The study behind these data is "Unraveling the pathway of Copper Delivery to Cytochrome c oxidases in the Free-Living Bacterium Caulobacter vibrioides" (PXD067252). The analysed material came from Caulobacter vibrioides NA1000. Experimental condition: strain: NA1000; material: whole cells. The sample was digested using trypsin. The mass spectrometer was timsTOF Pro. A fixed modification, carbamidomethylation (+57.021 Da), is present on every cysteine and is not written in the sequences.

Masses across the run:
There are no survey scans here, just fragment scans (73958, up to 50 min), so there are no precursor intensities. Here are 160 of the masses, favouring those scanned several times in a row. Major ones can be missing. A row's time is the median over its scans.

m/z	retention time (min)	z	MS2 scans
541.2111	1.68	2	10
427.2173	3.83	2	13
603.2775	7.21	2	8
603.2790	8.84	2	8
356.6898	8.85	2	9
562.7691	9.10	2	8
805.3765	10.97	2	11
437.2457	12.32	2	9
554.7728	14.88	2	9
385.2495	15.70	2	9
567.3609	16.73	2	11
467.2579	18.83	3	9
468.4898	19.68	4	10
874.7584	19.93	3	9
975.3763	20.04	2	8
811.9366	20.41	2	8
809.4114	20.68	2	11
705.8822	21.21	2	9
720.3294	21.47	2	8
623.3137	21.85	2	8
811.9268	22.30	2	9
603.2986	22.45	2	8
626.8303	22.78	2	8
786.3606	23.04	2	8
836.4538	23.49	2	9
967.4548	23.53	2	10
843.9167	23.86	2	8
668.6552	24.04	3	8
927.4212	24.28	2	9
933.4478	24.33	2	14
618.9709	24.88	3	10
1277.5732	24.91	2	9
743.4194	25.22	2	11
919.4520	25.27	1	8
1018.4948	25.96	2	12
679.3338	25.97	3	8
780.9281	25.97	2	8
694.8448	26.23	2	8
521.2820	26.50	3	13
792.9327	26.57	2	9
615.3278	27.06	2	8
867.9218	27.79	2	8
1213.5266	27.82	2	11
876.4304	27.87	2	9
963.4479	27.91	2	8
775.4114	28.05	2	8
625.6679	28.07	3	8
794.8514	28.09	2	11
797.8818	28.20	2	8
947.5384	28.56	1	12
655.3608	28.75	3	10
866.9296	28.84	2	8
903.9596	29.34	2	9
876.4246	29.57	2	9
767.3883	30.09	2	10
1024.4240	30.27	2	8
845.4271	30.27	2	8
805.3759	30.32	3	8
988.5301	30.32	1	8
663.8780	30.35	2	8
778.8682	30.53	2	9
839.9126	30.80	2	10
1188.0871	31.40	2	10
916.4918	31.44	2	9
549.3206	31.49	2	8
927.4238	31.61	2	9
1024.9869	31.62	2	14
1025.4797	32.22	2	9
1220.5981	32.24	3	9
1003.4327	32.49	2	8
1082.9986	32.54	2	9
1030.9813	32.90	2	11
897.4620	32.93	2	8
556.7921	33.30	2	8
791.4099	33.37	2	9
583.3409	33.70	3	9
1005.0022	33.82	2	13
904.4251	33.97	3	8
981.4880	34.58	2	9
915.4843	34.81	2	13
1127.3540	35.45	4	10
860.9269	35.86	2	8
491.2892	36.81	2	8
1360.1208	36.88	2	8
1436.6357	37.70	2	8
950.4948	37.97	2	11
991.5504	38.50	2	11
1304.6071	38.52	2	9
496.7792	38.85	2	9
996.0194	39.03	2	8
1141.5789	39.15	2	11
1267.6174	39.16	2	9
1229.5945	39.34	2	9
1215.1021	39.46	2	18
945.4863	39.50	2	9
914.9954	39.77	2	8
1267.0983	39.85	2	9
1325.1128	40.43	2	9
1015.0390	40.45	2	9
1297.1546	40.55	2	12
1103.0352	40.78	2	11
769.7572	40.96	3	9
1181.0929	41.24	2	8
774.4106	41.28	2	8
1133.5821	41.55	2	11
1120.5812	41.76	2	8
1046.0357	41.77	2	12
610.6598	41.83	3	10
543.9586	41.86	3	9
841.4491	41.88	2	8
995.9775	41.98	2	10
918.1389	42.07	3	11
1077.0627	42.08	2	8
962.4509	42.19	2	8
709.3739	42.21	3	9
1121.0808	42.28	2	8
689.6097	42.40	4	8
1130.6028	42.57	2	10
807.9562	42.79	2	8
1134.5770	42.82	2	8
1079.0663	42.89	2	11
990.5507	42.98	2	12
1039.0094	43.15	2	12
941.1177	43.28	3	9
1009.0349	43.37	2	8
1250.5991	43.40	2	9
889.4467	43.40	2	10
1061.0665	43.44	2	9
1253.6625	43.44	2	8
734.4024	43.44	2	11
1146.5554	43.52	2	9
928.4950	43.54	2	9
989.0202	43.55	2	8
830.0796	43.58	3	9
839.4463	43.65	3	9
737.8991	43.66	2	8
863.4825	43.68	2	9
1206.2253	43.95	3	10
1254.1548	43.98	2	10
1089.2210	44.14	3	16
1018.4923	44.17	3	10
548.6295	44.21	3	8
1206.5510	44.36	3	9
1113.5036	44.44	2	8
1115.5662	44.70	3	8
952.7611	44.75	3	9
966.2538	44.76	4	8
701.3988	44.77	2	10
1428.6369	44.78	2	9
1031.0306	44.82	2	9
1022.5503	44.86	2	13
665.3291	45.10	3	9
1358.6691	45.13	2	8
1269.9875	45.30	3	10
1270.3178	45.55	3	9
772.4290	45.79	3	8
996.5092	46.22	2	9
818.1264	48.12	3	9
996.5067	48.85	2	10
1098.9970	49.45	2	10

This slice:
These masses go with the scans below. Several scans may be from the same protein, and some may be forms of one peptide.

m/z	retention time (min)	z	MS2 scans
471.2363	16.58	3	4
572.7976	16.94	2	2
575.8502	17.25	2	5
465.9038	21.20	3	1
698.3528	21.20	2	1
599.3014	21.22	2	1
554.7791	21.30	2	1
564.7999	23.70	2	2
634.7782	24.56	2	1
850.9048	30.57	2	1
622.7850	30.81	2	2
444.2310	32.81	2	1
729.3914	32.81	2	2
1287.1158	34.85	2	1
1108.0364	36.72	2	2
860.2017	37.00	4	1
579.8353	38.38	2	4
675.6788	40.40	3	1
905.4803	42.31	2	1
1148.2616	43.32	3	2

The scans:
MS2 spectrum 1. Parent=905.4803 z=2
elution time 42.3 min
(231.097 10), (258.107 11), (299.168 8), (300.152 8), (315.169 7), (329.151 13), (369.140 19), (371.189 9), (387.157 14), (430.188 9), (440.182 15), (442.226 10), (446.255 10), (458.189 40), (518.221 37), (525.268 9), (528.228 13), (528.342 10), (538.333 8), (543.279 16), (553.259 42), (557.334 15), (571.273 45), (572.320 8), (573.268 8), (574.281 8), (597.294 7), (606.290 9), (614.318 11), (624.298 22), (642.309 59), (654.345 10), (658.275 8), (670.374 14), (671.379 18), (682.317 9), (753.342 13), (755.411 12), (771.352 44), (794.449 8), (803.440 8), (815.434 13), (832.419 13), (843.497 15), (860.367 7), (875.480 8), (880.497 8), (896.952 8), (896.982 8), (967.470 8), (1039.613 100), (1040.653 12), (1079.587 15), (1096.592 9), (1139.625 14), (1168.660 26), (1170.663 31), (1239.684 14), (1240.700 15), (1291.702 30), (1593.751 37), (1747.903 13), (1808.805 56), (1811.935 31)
Marked peaks: y4 = 446.255; y8 = 843.497; y10 = 1039.613; y11 = 1168.660; y12 = 1239.684; b4 = 387.157; b5 = 458.189; b6 = 571.273; b7 = 642.309; b8 = 771.352; b10 = 967.470; b4-H2O = 369.140; b5-H2O = 440.182; b6-H2O = 553.259; b7-H2O = 624.298; b8-H2O = 753.342; a6 = 543.279; a7 = 614.318; p-NH3++ = 896.982; int. AAD = 258.107
Best match: Q(+0.98)AADALAEPVGQIVEAVK
P(correct): 90%
Alternative assignments: none in contention
Source protein: Cell shape-determining protein MreB (mreB, A0A0H3C7V4)

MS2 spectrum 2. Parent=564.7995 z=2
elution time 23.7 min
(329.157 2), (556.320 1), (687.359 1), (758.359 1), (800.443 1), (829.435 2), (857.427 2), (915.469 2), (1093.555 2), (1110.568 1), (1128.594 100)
Marked peaks: y5 = 556.320; y6 = 687.359; y7 = 800.443; y8 = 915.469; b3 = 329.157; b7 = 758.359; b8 = 857.427; a8 = 829.435; p = 1128.594
Best match: GRDLMQGVPR
P(correct): 90%
Alternative assignments: none in contention
Source protein: Cell shape-determining protein MreB (mreB, A0A0H3C7V4)

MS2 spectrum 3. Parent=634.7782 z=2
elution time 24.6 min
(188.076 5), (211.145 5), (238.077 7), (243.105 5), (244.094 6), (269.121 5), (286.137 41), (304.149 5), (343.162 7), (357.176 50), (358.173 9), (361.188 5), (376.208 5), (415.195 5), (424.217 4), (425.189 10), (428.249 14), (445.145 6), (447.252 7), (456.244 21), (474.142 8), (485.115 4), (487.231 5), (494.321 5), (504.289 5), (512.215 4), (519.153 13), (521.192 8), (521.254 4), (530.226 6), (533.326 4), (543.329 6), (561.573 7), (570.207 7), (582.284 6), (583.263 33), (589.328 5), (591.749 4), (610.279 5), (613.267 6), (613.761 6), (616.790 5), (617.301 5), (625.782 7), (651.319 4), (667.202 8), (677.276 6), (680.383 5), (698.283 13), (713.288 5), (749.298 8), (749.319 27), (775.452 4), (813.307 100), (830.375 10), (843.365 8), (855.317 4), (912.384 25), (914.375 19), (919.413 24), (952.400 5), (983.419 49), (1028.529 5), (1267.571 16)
Marked peaks: y3 = 425.189; y4 = 512.215; y5 = 583.263; y6 = 698.283; y7 = 813.307; y8 = 912.384; y9 = 983.419; b3 = 286.137; b4 = 357.176; b5 = 456.244; y3-CH4SO = 361.188; y9-CH4SO = 919.413; a5 = 428.249; p-H2O++ = 625.782
Best match: GDIAVDDASMM(+15.99)K
P(correct): 55%
Alternative assignments: GDIAVDDASM(+15.99)MK, 45%
Source protein: NADH-quinone oxidoreductase subunit K (nuoK, B8GWU1)

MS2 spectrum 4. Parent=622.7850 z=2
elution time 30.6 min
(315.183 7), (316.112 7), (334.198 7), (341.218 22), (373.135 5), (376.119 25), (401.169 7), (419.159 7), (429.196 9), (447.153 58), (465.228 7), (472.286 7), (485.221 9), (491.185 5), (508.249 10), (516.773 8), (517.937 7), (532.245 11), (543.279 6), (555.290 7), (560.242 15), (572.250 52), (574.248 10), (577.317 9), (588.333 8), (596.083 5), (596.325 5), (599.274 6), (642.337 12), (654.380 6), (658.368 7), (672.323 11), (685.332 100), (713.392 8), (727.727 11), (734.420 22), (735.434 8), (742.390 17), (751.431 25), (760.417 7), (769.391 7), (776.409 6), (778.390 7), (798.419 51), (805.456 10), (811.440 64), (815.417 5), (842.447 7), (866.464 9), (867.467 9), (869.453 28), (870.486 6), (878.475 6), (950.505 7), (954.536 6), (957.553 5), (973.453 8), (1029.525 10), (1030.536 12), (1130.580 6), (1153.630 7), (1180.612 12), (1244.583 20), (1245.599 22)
Marked peaks: y3 = 485.221; y4 = 572.250; y5 = 685.332; y6 = 798.419; y7 = 869.453; b3 = 376.119; b4 = 447.153; b5 = 560.242; y4-CH4SO = 508.249; y6-CH4SO = 734.420; y7-CH4SO = 805.456; a4 = 419.159; a5 = 532.245; int. DEA = 316.112; int. DEAI = 429.196
Best match: MDEAIISYM(+15.99)R
P(correct): 99%
Alternative assignments: none in contention
Source protein: Cell shape-determining protein MreB (mreB, A0A0H3C7V4)
Likely interfering peptide: LTYDPEALPPK, charge 2, m/z 622.33; its peaks: y3 = 341.218; y6 = 654.380; y7 = 751.431; y8 = 866.464; y9 = 1029.525; y10 = 1130.580

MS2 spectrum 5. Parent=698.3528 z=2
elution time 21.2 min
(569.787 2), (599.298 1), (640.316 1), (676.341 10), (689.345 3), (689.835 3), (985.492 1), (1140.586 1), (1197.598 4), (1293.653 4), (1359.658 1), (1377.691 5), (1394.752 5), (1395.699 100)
Marked peaks: y9 = 1140.586; y10 = 1197.598; y10++ = 599.298; y8-H2O = 985.492; p-H2O++ = 689.345; p-NH3++ = 689.835; p = 1395.699
Best match: TPGHMEAIRPMR
P(correct): 60%
Alternative assignments: none in contention
Source protein: Cell shape-determining protein MreB (mreB, A0A0H3C7V4), if the peptide is right

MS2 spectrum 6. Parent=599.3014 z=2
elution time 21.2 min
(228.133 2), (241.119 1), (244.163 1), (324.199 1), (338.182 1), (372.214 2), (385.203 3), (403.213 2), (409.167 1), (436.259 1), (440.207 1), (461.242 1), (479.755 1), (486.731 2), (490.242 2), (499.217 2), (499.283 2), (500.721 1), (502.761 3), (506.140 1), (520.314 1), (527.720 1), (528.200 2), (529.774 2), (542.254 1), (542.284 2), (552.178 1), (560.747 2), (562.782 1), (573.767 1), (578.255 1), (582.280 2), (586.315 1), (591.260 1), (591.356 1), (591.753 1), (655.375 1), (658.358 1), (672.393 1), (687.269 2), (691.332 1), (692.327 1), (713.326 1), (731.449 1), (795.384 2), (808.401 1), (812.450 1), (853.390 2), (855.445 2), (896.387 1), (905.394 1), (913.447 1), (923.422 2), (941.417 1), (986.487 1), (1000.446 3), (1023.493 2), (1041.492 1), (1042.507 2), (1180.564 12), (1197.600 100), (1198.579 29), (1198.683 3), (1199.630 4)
Marked peaks: y3 = 403.213; y5 = 672.393; y6++ = 372.214; b7 = 795.384; b9 = 1023.493; y4-NH3 = 542.284; y5-NH3 = 655.375; y7-NH3 = 855.445; y8-NH3 = 986.487
Best match: GHMEAIRPMR
P(correct): 75%
Alternative assignments: none in contention
Source protein: Cell shape-determining protein MreB (mreB, A0A0H3C7V4), if the peptide is right

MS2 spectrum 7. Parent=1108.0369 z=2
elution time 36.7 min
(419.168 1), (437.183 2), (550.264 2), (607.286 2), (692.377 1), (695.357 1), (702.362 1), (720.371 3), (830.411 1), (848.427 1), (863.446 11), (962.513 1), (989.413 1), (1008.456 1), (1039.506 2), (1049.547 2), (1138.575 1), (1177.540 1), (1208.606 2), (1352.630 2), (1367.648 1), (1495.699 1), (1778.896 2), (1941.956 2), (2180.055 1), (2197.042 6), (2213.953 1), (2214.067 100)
Marked peaks: y7 = 695.357; y9 = 863.446; y10 = 962.513; y11 = 1049.547; y14 = 1367.648; y15 = 1495.699; y18 = 1778.896; y19 = 1941.956; b3 = 437.183; b4 = 550.264; b5 = 607.286; b6 = 720.371; b7 = 848.427; b8 = 1008.456; b12 = 1352.630; b3-H2O = 419.168; b6-H2O = 702.362; a6 = 692.377
Best match: WSYLGIQCGTSVPASSATTTK
P(correct): 99%
Alternative assignments: none in contention
Source protein: Lipoprotein (CCNA_03313, A0A0H3CC11)

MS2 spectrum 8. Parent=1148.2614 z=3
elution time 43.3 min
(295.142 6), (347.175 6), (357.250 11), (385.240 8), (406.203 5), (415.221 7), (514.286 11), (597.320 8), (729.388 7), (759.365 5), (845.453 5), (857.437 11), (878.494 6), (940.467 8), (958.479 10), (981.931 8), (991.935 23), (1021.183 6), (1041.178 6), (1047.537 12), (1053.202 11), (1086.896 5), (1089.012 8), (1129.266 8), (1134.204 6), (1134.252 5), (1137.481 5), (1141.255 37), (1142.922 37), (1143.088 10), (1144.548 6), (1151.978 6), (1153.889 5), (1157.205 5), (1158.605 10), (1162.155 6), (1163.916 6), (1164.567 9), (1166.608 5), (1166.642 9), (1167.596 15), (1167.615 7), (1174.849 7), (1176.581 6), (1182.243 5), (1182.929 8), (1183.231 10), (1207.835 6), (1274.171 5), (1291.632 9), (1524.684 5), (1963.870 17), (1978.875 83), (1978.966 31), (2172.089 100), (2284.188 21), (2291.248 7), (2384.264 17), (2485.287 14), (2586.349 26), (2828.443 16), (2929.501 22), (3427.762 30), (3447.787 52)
Marked peaks: y20 = 2172.089; y21++ = 1143.088; y22 = 2384.264; y23 = 2485.287; y24 = 2586.349; y27 = 2828.443; y28 = 2929.501; y30+++ = 1053.202; b4 = 385.240; b5 = 514.286; b7 = 729.388; b9 = 857.437; b10 = 958.479; b12 = 1158.605; b6-H2O = 597.320; b10-H2O = 940.467; a4 = 357.250; int. SVVE = 415.221
Best match: VSVVETNGATTVLPVGDDGEFDRLPTLTQLNGK
P(correct): 90%
Alternative assignments: none in contention
Source protein: DUF2987 domain-containing protein (CCNA_02338, A0A0H3C8T8)

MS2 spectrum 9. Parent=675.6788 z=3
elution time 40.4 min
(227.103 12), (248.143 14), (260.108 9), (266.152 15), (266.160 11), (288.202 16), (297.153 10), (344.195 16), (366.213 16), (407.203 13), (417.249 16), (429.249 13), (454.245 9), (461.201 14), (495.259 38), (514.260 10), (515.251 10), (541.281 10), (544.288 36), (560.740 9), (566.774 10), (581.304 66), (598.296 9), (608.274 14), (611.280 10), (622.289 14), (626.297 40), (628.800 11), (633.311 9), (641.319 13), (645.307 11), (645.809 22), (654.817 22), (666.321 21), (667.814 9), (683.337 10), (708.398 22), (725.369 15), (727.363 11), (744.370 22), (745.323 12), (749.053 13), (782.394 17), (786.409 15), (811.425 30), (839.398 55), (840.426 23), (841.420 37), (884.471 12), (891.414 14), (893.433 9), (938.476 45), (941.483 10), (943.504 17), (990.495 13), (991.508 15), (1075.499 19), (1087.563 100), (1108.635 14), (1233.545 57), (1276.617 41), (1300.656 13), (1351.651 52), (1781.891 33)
Marked peaks: y5 = 581.304; y6 = 744.370; y8 = 990.495; y9 = 1087.563; y9++ = 544.288; y12 = 1300.656; b5 = 495.259; b6 = 626.297; b7 = 725.369; b8 = 782.394; b9 = 839.398; b10 = 938.476; y2-H2O = 266.160; b4-H2O = 366.213; b6-H2O = 608.274; int. PVF = 344.195; int. YPEA = 461.201
Best match: QAALE(-18.01)MVGGVPVFYPEAHK
P(correct): 75%
Alternative assignments: none in contention
Source protein: DUF2987 domain-containing protein (CCNA_02338, A0A0H3C8T8), if the peptide is right

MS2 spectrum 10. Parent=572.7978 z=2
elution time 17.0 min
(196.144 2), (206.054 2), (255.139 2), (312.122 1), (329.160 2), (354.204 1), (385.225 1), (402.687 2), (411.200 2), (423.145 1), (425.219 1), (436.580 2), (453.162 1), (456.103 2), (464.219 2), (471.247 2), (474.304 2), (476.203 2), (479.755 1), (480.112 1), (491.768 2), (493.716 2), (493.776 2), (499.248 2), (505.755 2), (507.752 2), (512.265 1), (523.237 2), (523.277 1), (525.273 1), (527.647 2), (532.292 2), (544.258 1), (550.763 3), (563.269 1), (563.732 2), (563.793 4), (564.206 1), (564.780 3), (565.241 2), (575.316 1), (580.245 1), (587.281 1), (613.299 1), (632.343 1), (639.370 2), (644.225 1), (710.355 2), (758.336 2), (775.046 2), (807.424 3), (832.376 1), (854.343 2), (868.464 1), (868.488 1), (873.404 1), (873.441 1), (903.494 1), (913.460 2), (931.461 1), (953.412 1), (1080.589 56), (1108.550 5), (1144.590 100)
Relative to scan 2, this peptide measures about 16.00 Da heavier. The peaks in common include that scan's b3. Moved by the same mass: that scan's b8 to 873.441, y8 to 931.461.
Marked peaks: y8 = 931.461; b3 = 329.160; b8 = 873.441; y8-H2O = 913.460; b4-NH3 = 425.219; b7-CH4SO = 710.355; p-H2O++ = 563.793; p = 1144.590
Best match: GRDLM(+15.99)QGVPR
P(correct): 90%
Alternative assignments: none in contention
Source protein: Cell shape-determining protein MreB (mreB, A0A0H3C7V4)

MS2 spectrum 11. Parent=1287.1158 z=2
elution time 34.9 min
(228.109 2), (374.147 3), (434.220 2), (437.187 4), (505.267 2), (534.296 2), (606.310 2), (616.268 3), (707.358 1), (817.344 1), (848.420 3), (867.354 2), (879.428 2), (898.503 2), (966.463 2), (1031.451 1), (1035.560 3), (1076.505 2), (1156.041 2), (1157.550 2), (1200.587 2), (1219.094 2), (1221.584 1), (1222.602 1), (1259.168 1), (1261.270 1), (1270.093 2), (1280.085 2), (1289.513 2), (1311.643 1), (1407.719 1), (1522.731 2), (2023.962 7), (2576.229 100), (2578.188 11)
Against scan 7, this peptide measures about 358.16 Da heavier. The peaks in common include scan 7's b3 and b7. Shifted by that mass: that scan's y9 to 1221.584 (y12 here), y11 to 1407.719 (y14 here).
Marked peaks: y4 = 505.267; y5 = 606.310; y6 = 707.358; y8 = 879.428; y9 = 966.463; y12 = 1221.584; y14 = 1407.719; y20 = 2023.962; b3 = 437.187; b7 = 848.420
Best match: WSYLGIQCGTSVPASSATTTKDDK
P(correct): 90%
Alternative assignments: none in contention
Source protein: Lipoprotein (CCNA_03313, A0A0H3CC11)

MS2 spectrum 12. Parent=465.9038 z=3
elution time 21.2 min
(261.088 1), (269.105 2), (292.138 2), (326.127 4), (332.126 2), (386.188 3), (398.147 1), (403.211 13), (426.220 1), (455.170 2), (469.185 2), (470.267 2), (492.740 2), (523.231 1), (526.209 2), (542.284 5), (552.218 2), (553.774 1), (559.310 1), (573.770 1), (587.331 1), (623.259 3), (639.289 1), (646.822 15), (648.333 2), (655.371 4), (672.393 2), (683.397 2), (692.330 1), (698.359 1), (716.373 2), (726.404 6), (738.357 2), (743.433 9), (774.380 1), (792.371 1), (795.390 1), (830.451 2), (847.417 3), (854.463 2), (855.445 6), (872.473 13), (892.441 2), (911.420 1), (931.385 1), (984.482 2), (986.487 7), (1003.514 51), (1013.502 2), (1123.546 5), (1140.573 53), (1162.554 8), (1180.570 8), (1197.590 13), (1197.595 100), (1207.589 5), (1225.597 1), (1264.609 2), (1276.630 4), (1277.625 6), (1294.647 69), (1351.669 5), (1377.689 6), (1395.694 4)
Marked peaks: y3 = 403.211; y4 = 559.310; y5 = 672.393; y6 = 743.433; y7 = 872.473; y8 = 1003.514; y9 = 1140.573; y10 = 1197.595; y11 = 1294.647; y3-NH3 = 386.188; y4-NH3 = 542.284; y5-NH3 = 655.371; y6-NH3 = 726.404; y7-H2O = 854.463; y7-NH3 = 855.445; y8-NH3 = 986.487; y9-NH3 = 1123.546; y10-NH3 = 1180.570; y11-H2O = 1276.630; y11-NH3 = 1277.625; p = 1395.694; int. ME = 261.088; int. HM = 269.105; int. PGH = 292.138; int. GHM = 326.127; int. MEA = 332.126; int. HME = 398.147; int. GHME = 455.170; int. HMEA = 469.185; int. PGHME = 552.218; int. PGHMEA = 623.259
Best match: TPGHMEAIRPMR
P(correct): 99%
Alternative assignments: none in contention
Source protein: Cell shape-determining protein MreB (mreB, A0A0H3C7V4)

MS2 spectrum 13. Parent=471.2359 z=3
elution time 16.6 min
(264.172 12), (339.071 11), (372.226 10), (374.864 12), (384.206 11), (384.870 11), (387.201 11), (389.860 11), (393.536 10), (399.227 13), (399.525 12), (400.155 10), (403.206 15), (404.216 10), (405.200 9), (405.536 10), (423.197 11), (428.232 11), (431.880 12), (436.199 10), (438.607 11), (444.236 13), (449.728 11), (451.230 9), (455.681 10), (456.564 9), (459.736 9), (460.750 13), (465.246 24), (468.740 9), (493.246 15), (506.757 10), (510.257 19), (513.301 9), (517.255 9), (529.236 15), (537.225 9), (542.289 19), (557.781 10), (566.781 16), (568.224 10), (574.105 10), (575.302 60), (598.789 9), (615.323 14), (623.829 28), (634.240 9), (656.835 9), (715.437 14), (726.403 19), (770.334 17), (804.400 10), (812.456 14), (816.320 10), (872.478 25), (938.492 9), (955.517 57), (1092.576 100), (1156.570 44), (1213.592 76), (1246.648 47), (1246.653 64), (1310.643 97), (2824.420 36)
Compared with scan 12, this peptide measures about 16.00 Da heavier. The peaks in common include scan 12's y3 and y7. Shifted by that mass: that scan's y9 to 1156.570, y10 to 1213.592, y11 to 1310.643.
Marked peaks: y3 = 403.206; y6++ = 372.226; y7 = 872.478; y8++ = 510.257; y9 = 1156.570; y10 = 1213.592; y10+++ = 405.200; y11 = 1310.643; y4-NH3 = 542.289; y6-NH3 = 726.403; y7-NH3++ = 428.232; y8-CH4SO = 955.517; y9-CH4SO = 1092.576; y10-NH3++ = 598.789; y11-CH4SO = 1246.648; y10+++ 13C = 405.536
Best match: TPGHM(+15.99)EAIRPMR
P(correct): 99%
Alternative assignments: none in contention
Source protein: Cell shape-determining protein MreB (mreB, A0A0H3C7V4)

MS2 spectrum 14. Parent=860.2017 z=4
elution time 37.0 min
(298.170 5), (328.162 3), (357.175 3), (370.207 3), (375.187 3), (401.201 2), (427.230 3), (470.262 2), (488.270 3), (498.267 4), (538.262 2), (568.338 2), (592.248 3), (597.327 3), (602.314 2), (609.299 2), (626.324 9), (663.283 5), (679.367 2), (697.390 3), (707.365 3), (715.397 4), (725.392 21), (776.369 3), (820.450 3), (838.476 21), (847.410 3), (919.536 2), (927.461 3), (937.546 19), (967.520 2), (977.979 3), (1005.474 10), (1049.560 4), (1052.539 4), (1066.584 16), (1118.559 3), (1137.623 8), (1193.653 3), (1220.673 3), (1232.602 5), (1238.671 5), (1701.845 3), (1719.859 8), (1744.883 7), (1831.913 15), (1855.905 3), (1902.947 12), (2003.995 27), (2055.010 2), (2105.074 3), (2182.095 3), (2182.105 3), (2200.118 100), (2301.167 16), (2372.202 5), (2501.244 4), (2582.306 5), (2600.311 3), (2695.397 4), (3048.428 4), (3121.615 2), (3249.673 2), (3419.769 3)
Marked peaks: y15 = 1744.883; y16 = 1831.913; y17 = 1902.947; y18 = 2003.995; y20 = 2200.118; y21 = 2301.167; y22 = 2372.202; y23 = 2501.244; y24 = 2600.311; b4 = 370.207; b5 = 498.267; b6 = 626.324; b7 = 725.392; b8 = 838.476; b9 = 937.546; b10 = 1066.584; b11 = 1137.623; b12 = 1238.671; y20-H2O = 2182.105; y24-H2O = 2582.306; y25-H2O = 2695.397; y29-H2O = 3121.615; y30-H2O = 3249.673; b6-NH3 = 609.299; b9-H2O = 919.536; b10-NH3 = 1049.560; int. QAQ = 328.162; int. VEAT = 401.201; int. AQQV = 427.230
Best match: VAQAQQVIVEATPVTASGCVRPVENTNCLVVK
P(correct): 90%
Alternative assignments: none in contention
Source protein: Lipoprotein (CCNA_03313, A0A0H3CC11)

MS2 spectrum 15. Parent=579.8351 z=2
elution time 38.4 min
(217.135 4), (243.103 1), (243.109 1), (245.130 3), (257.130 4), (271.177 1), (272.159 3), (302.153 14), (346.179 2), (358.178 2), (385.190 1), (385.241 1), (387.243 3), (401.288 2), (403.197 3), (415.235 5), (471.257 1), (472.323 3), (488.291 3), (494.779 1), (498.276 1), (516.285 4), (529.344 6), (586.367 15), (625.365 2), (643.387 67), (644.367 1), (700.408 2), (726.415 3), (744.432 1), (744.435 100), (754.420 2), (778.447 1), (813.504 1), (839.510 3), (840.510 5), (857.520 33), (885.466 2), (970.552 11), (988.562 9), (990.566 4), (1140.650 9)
Marked peaks: y3 = 401.288; y4 = 472.323; y5 = 529.344; y6 = 586.367; y7 = 643.387; y8 = 744.435; y9 = 857.520; y10 = 988.562; y10++ = 494.779; b3 = 302.153; b4 = 415.235; b5 = 516.285; y2-NH3 = 271.177; y9-H2O = 839.510; y10-H2O = 970.552; b5-H2O = 498.276; a4 = 387.243; a5 = 488.291; int. IM-CO = 217.135; int. GGGA = 243.109; int. IM = 245.130; int. LTG = 272.159; int. MLT = 346.179
Best match: GIMLTGGGALLR
P(correct): 99%
Alternative assignments: none in contention
Source protein: Cell shape-determining protein MreB (mreB, A0A0H3C7V4)

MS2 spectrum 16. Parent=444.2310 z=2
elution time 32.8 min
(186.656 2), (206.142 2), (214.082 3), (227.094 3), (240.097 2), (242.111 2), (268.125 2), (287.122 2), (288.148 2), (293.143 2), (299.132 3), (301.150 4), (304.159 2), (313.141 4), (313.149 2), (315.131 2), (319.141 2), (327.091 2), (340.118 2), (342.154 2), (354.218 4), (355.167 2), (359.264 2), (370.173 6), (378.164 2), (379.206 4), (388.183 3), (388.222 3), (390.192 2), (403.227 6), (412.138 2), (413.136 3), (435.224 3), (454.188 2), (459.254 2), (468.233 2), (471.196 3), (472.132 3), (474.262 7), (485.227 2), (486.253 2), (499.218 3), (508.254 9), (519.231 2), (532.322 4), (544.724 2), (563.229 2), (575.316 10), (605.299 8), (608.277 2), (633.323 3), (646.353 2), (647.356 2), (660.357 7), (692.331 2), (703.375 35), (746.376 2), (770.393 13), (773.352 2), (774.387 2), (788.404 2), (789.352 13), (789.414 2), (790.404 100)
Marked peaks: y2 = 304.159; y3 = 403.227; y4 = 474.262; y5 = 575.316; y6 = 646.353; y7 = 703.375; y8 = 790.404; b3 = 242.111; b4 = 313.149; b6 = 485.227; p-H2O++ = 435.224; int. GATA = 301.150
Best match: PSGATAVER
P(correct): 99%
Alternative assignments: none in contention
Source protein: Cell shape-determining protein MreB (mreB, A0A0H3C7V4)

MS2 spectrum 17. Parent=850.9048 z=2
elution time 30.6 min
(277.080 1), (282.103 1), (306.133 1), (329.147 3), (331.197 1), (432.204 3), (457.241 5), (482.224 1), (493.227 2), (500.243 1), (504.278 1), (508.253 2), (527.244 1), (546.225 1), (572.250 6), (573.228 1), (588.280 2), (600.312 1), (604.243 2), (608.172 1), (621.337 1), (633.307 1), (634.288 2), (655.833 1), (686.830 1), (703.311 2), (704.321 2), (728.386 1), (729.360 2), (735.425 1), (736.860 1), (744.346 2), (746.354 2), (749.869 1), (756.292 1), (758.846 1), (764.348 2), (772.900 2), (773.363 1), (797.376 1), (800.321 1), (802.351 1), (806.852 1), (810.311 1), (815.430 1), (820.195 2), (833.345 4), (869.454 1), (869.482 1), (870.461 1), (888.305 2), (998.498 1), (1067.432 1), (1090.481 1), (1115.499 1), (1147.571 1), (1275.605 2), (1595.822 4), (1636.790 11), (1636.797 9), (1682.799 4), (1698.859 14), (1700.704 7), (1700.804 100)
Marked peaks: y4 = 572.250; y7 = 869.454; y8 = 998.498; y11++ = 686.830; y12++ = 744.346; b4 = 329.147; b5 = 457.241; b6 = 588.280; b7 = 703.311; y4-CH4SO = 508.253; y5-CH4SO = 621.337; y13-NH3++ = 764.348; p = 1700.804
Best match: VGGDKMDEAIISYM(+15.99)R
P(correct): 90%
Alternative assignments: none in contention
Source protein: Cell shape-determining protein MreB (mreB, A0A0H3C7V4)

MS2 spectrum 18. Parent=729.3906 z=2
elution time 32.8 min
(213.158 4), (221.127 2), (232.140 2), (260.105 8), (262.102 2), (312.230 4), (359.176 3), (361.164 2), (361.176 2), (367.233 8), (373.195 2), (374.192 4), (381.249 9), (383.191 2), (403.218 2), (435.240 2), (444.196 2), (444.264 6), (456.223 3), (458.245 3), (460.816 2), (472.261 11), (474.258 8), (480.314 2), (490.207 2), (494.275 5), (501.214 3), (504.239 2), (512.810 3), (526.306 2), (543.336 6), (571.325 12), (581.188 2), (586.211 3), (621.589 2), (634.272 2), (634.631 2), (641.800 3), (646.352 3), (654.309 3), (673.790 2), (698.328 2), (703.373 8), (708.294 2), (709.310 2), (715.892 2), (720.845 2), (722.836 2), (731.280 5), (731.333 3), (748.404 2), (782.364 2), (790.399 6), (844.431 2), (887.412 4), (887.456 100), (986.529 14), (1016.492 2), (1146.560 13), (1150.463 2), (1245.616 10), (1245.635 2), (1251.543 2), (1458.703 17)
Against scan 16, this peptide measures about 570.32 Da heavier. Shared peaks include scan 16's y4, y6, y7 and y8.
Marked peaks: y4 = 474.258; y6 = 646.352; y7 = 703.373; y8 = 790.399; y9 = 887.456; y10 = 986.529; y11 = 1146.560; y12 = 1245.616; b2 = 213.158; b3 = 312.230; b4 = 472.261; b5 = 571.325; a4 = 444.264; a5 = 543.336; int. VC = 260.105; int. VCV = 359.176
Best match: VIVCVPSGATAVER
P(correct): 99%
Alternative assignments: none in contention
Source protein: Cell shape-determining protein MreB (mreB, A0A0H3C7V4)

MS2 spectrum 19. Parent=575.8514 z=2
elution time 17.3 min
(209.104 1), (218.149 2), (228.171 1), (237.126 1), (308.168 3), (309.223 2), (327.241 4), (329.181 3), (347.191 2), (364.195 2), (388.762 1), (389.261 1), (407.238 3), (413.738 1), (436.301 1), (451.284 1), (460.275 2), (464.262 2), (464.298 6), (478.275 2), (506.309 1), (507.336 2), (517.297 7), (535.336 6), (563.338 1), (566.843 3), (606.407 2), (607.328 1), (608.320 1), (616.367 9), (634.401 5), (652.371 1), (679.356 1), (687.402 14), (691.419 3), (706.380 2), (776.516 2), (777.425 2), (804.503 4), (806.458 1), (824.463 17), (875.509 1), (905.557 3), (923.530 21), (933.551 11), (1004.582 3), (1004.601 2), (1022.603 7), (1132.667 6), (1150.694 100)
Marked peaks: y2 = 218.149; y3 = 347.191; y4 = 460.275; y5 = 517.297; y6 = 616.367; y7 = 687.402; y8 = 824.463; y9 = 923.530; y10 = 1022.603; b2 = 228.171; b3 = 327.241; b4 = 464.298; b5 = 535.336; b6 = 634.401; b7 = 691.419; b8 = 804.503; b9 = 933.551; b10 = 1004.582; y3-H2O = 329.181; y8-H2O = 806.458; b3-H2O = 309.223; a4 = 436.301; a5 = 507.336; a6 = 606.407; a8 = 776.516; a9 = 905.557; p-H2O++ = 566.843; p = 1150.694; int. HA = 209.104; int. VVHA = 407.238
Best match: KVVHAVGIEAK
P(correct): 99%
Alternative assignments: none in contention
Source protein: Cell shape-determining protein MreB (mreB, A0A0H3C7V4)

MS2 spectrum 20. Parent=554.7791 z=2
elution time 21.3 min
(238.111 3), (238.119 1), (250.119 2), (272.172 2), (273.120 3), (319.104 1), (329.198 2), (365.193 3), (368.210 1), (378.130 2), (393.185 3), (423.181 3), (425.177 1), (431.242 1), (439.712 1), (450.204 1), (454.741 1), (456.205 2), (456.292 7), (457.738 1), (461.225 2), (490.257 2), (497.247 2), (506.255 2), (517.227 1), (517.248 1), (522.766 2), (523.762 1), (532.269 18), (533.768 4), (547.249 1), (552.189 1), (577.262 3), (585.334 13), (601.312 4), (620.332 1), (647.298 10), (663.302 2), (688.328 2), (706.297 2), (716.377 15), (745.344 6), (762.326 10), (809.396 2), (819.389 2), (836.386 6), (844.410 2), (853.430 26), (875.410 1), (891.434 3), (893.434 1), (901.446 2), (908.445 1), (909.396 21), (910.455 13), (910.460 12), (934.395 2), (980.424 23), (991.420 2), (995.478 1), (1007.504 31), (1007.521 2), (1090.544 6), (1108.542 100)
Against scan 12, the neutral mass is about 287.15 Da lighter. Shifted by that mass: scan 12's y6 to 456.292 (y4 here), y7 to 585.334 (y5 here), y8 to 716.377 (y6 here), y9 to 853.430 (y7 here), y10 to 910.455 (y8 here).
Marked peaks: y2 = 272.172; y4 = 456.292; y5 = 585.334; y6 = 716.377; y7 = 853.430; y8 = 910.455; y9 = 1007.504; b4 = 393.185; b9++ = 497.247; y8-NH3 = 893.434; b3-H2O = 238.119; b7-H2O = 706.297; b8-H2O = 819.389; a4 = 365.193; int. PGHM = 423.181
Best match: TPGHMEAIRP
P(correct): 99%
Alternative assignments: none in contention
Source protein: Cell shape-determining protein MreB (mreB, A0A0H3C7V4)

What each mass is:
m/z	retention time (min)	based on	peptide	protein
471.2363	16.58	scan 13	TPGHM(+15.99)EAIRPMR	mreB
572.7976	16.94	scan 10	GRDLM(+15.99)QGVPR	mreB
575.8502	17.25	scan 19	KVVHAVGIEAK	mreB
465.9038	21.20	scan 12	TPGHMEAIRPMR	mreB
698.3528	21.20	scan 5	TPGHMEAIRPMR (uncertain)	mreB, if the peptide is right
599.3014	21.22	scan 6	GHMEAIRPMR (uncertain)	mreB, if the peptide is right
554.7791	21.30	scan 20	TPGHMEAIRP	mreB
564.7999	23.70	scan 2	GRDLMQGVPR	mreB
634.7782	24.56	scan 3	GDIAVDDASMM(+15.99)K (site uncertain)	nuoK
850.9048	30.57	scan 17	VGGDKMDEAIISYM(+15.99)R	mreB
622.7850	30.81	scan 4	MDEAIISYM(+15.99)R	mreB
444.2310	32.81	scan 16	PSGATAVER	mreB
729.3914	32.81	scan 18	VIVCVPSGATAVER	mreB
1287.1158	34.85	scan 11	WSYLGIQCGTSVPASSATTTKDDK	Lipoprotein (A0A0H3CC11)
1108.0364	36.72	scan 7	WSYLGIQCGTSVPASSATTTK	Lipoprotein (A0A0H3CC11)
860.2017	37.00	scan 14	VAQAQQVIVEATPVTASGCVRPVENTNCLVVK	Lipoprotein (A0A0H3CC11)
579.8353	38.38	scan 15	GIMLTGGGALLR	mreB
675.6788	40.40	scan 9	QAALE(-18.01)MVGGVPVFYPEAHK (uncertain)	DUF2987 domain-containing protein (A0A0H3C8T8), if the peptide is right
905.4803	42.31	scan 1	Q(+0.98)AADALAEPVGQIVEAVK	mreB
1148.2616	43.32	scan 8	VSVVETNGATTVLPVGDDGEFDRLPTLTQLNGK	DUF2987 domain-containing protein (A0A0H3C8T8)

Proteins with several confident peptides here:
- Scans 1, 2, 4, 10, 12, 13, 15, 16, 17, 18, 19 and 20: 10 peptides of Cell shape-determining protein MreB (mreB, A0A0H3C7V4). These scans cover residues 48-58, 64-75, 107-120, 186-200, 237-246, 254-271 and 289-300 of its 347 residues. Scans 5 and 6 may belong here too.
- Scans 7, 11 and 14: 3 peptides of Lipoprotein (CCNA_03313, A0A0H3CC11). These scans cover residues 31-62 and 108-131 of its 138 residues.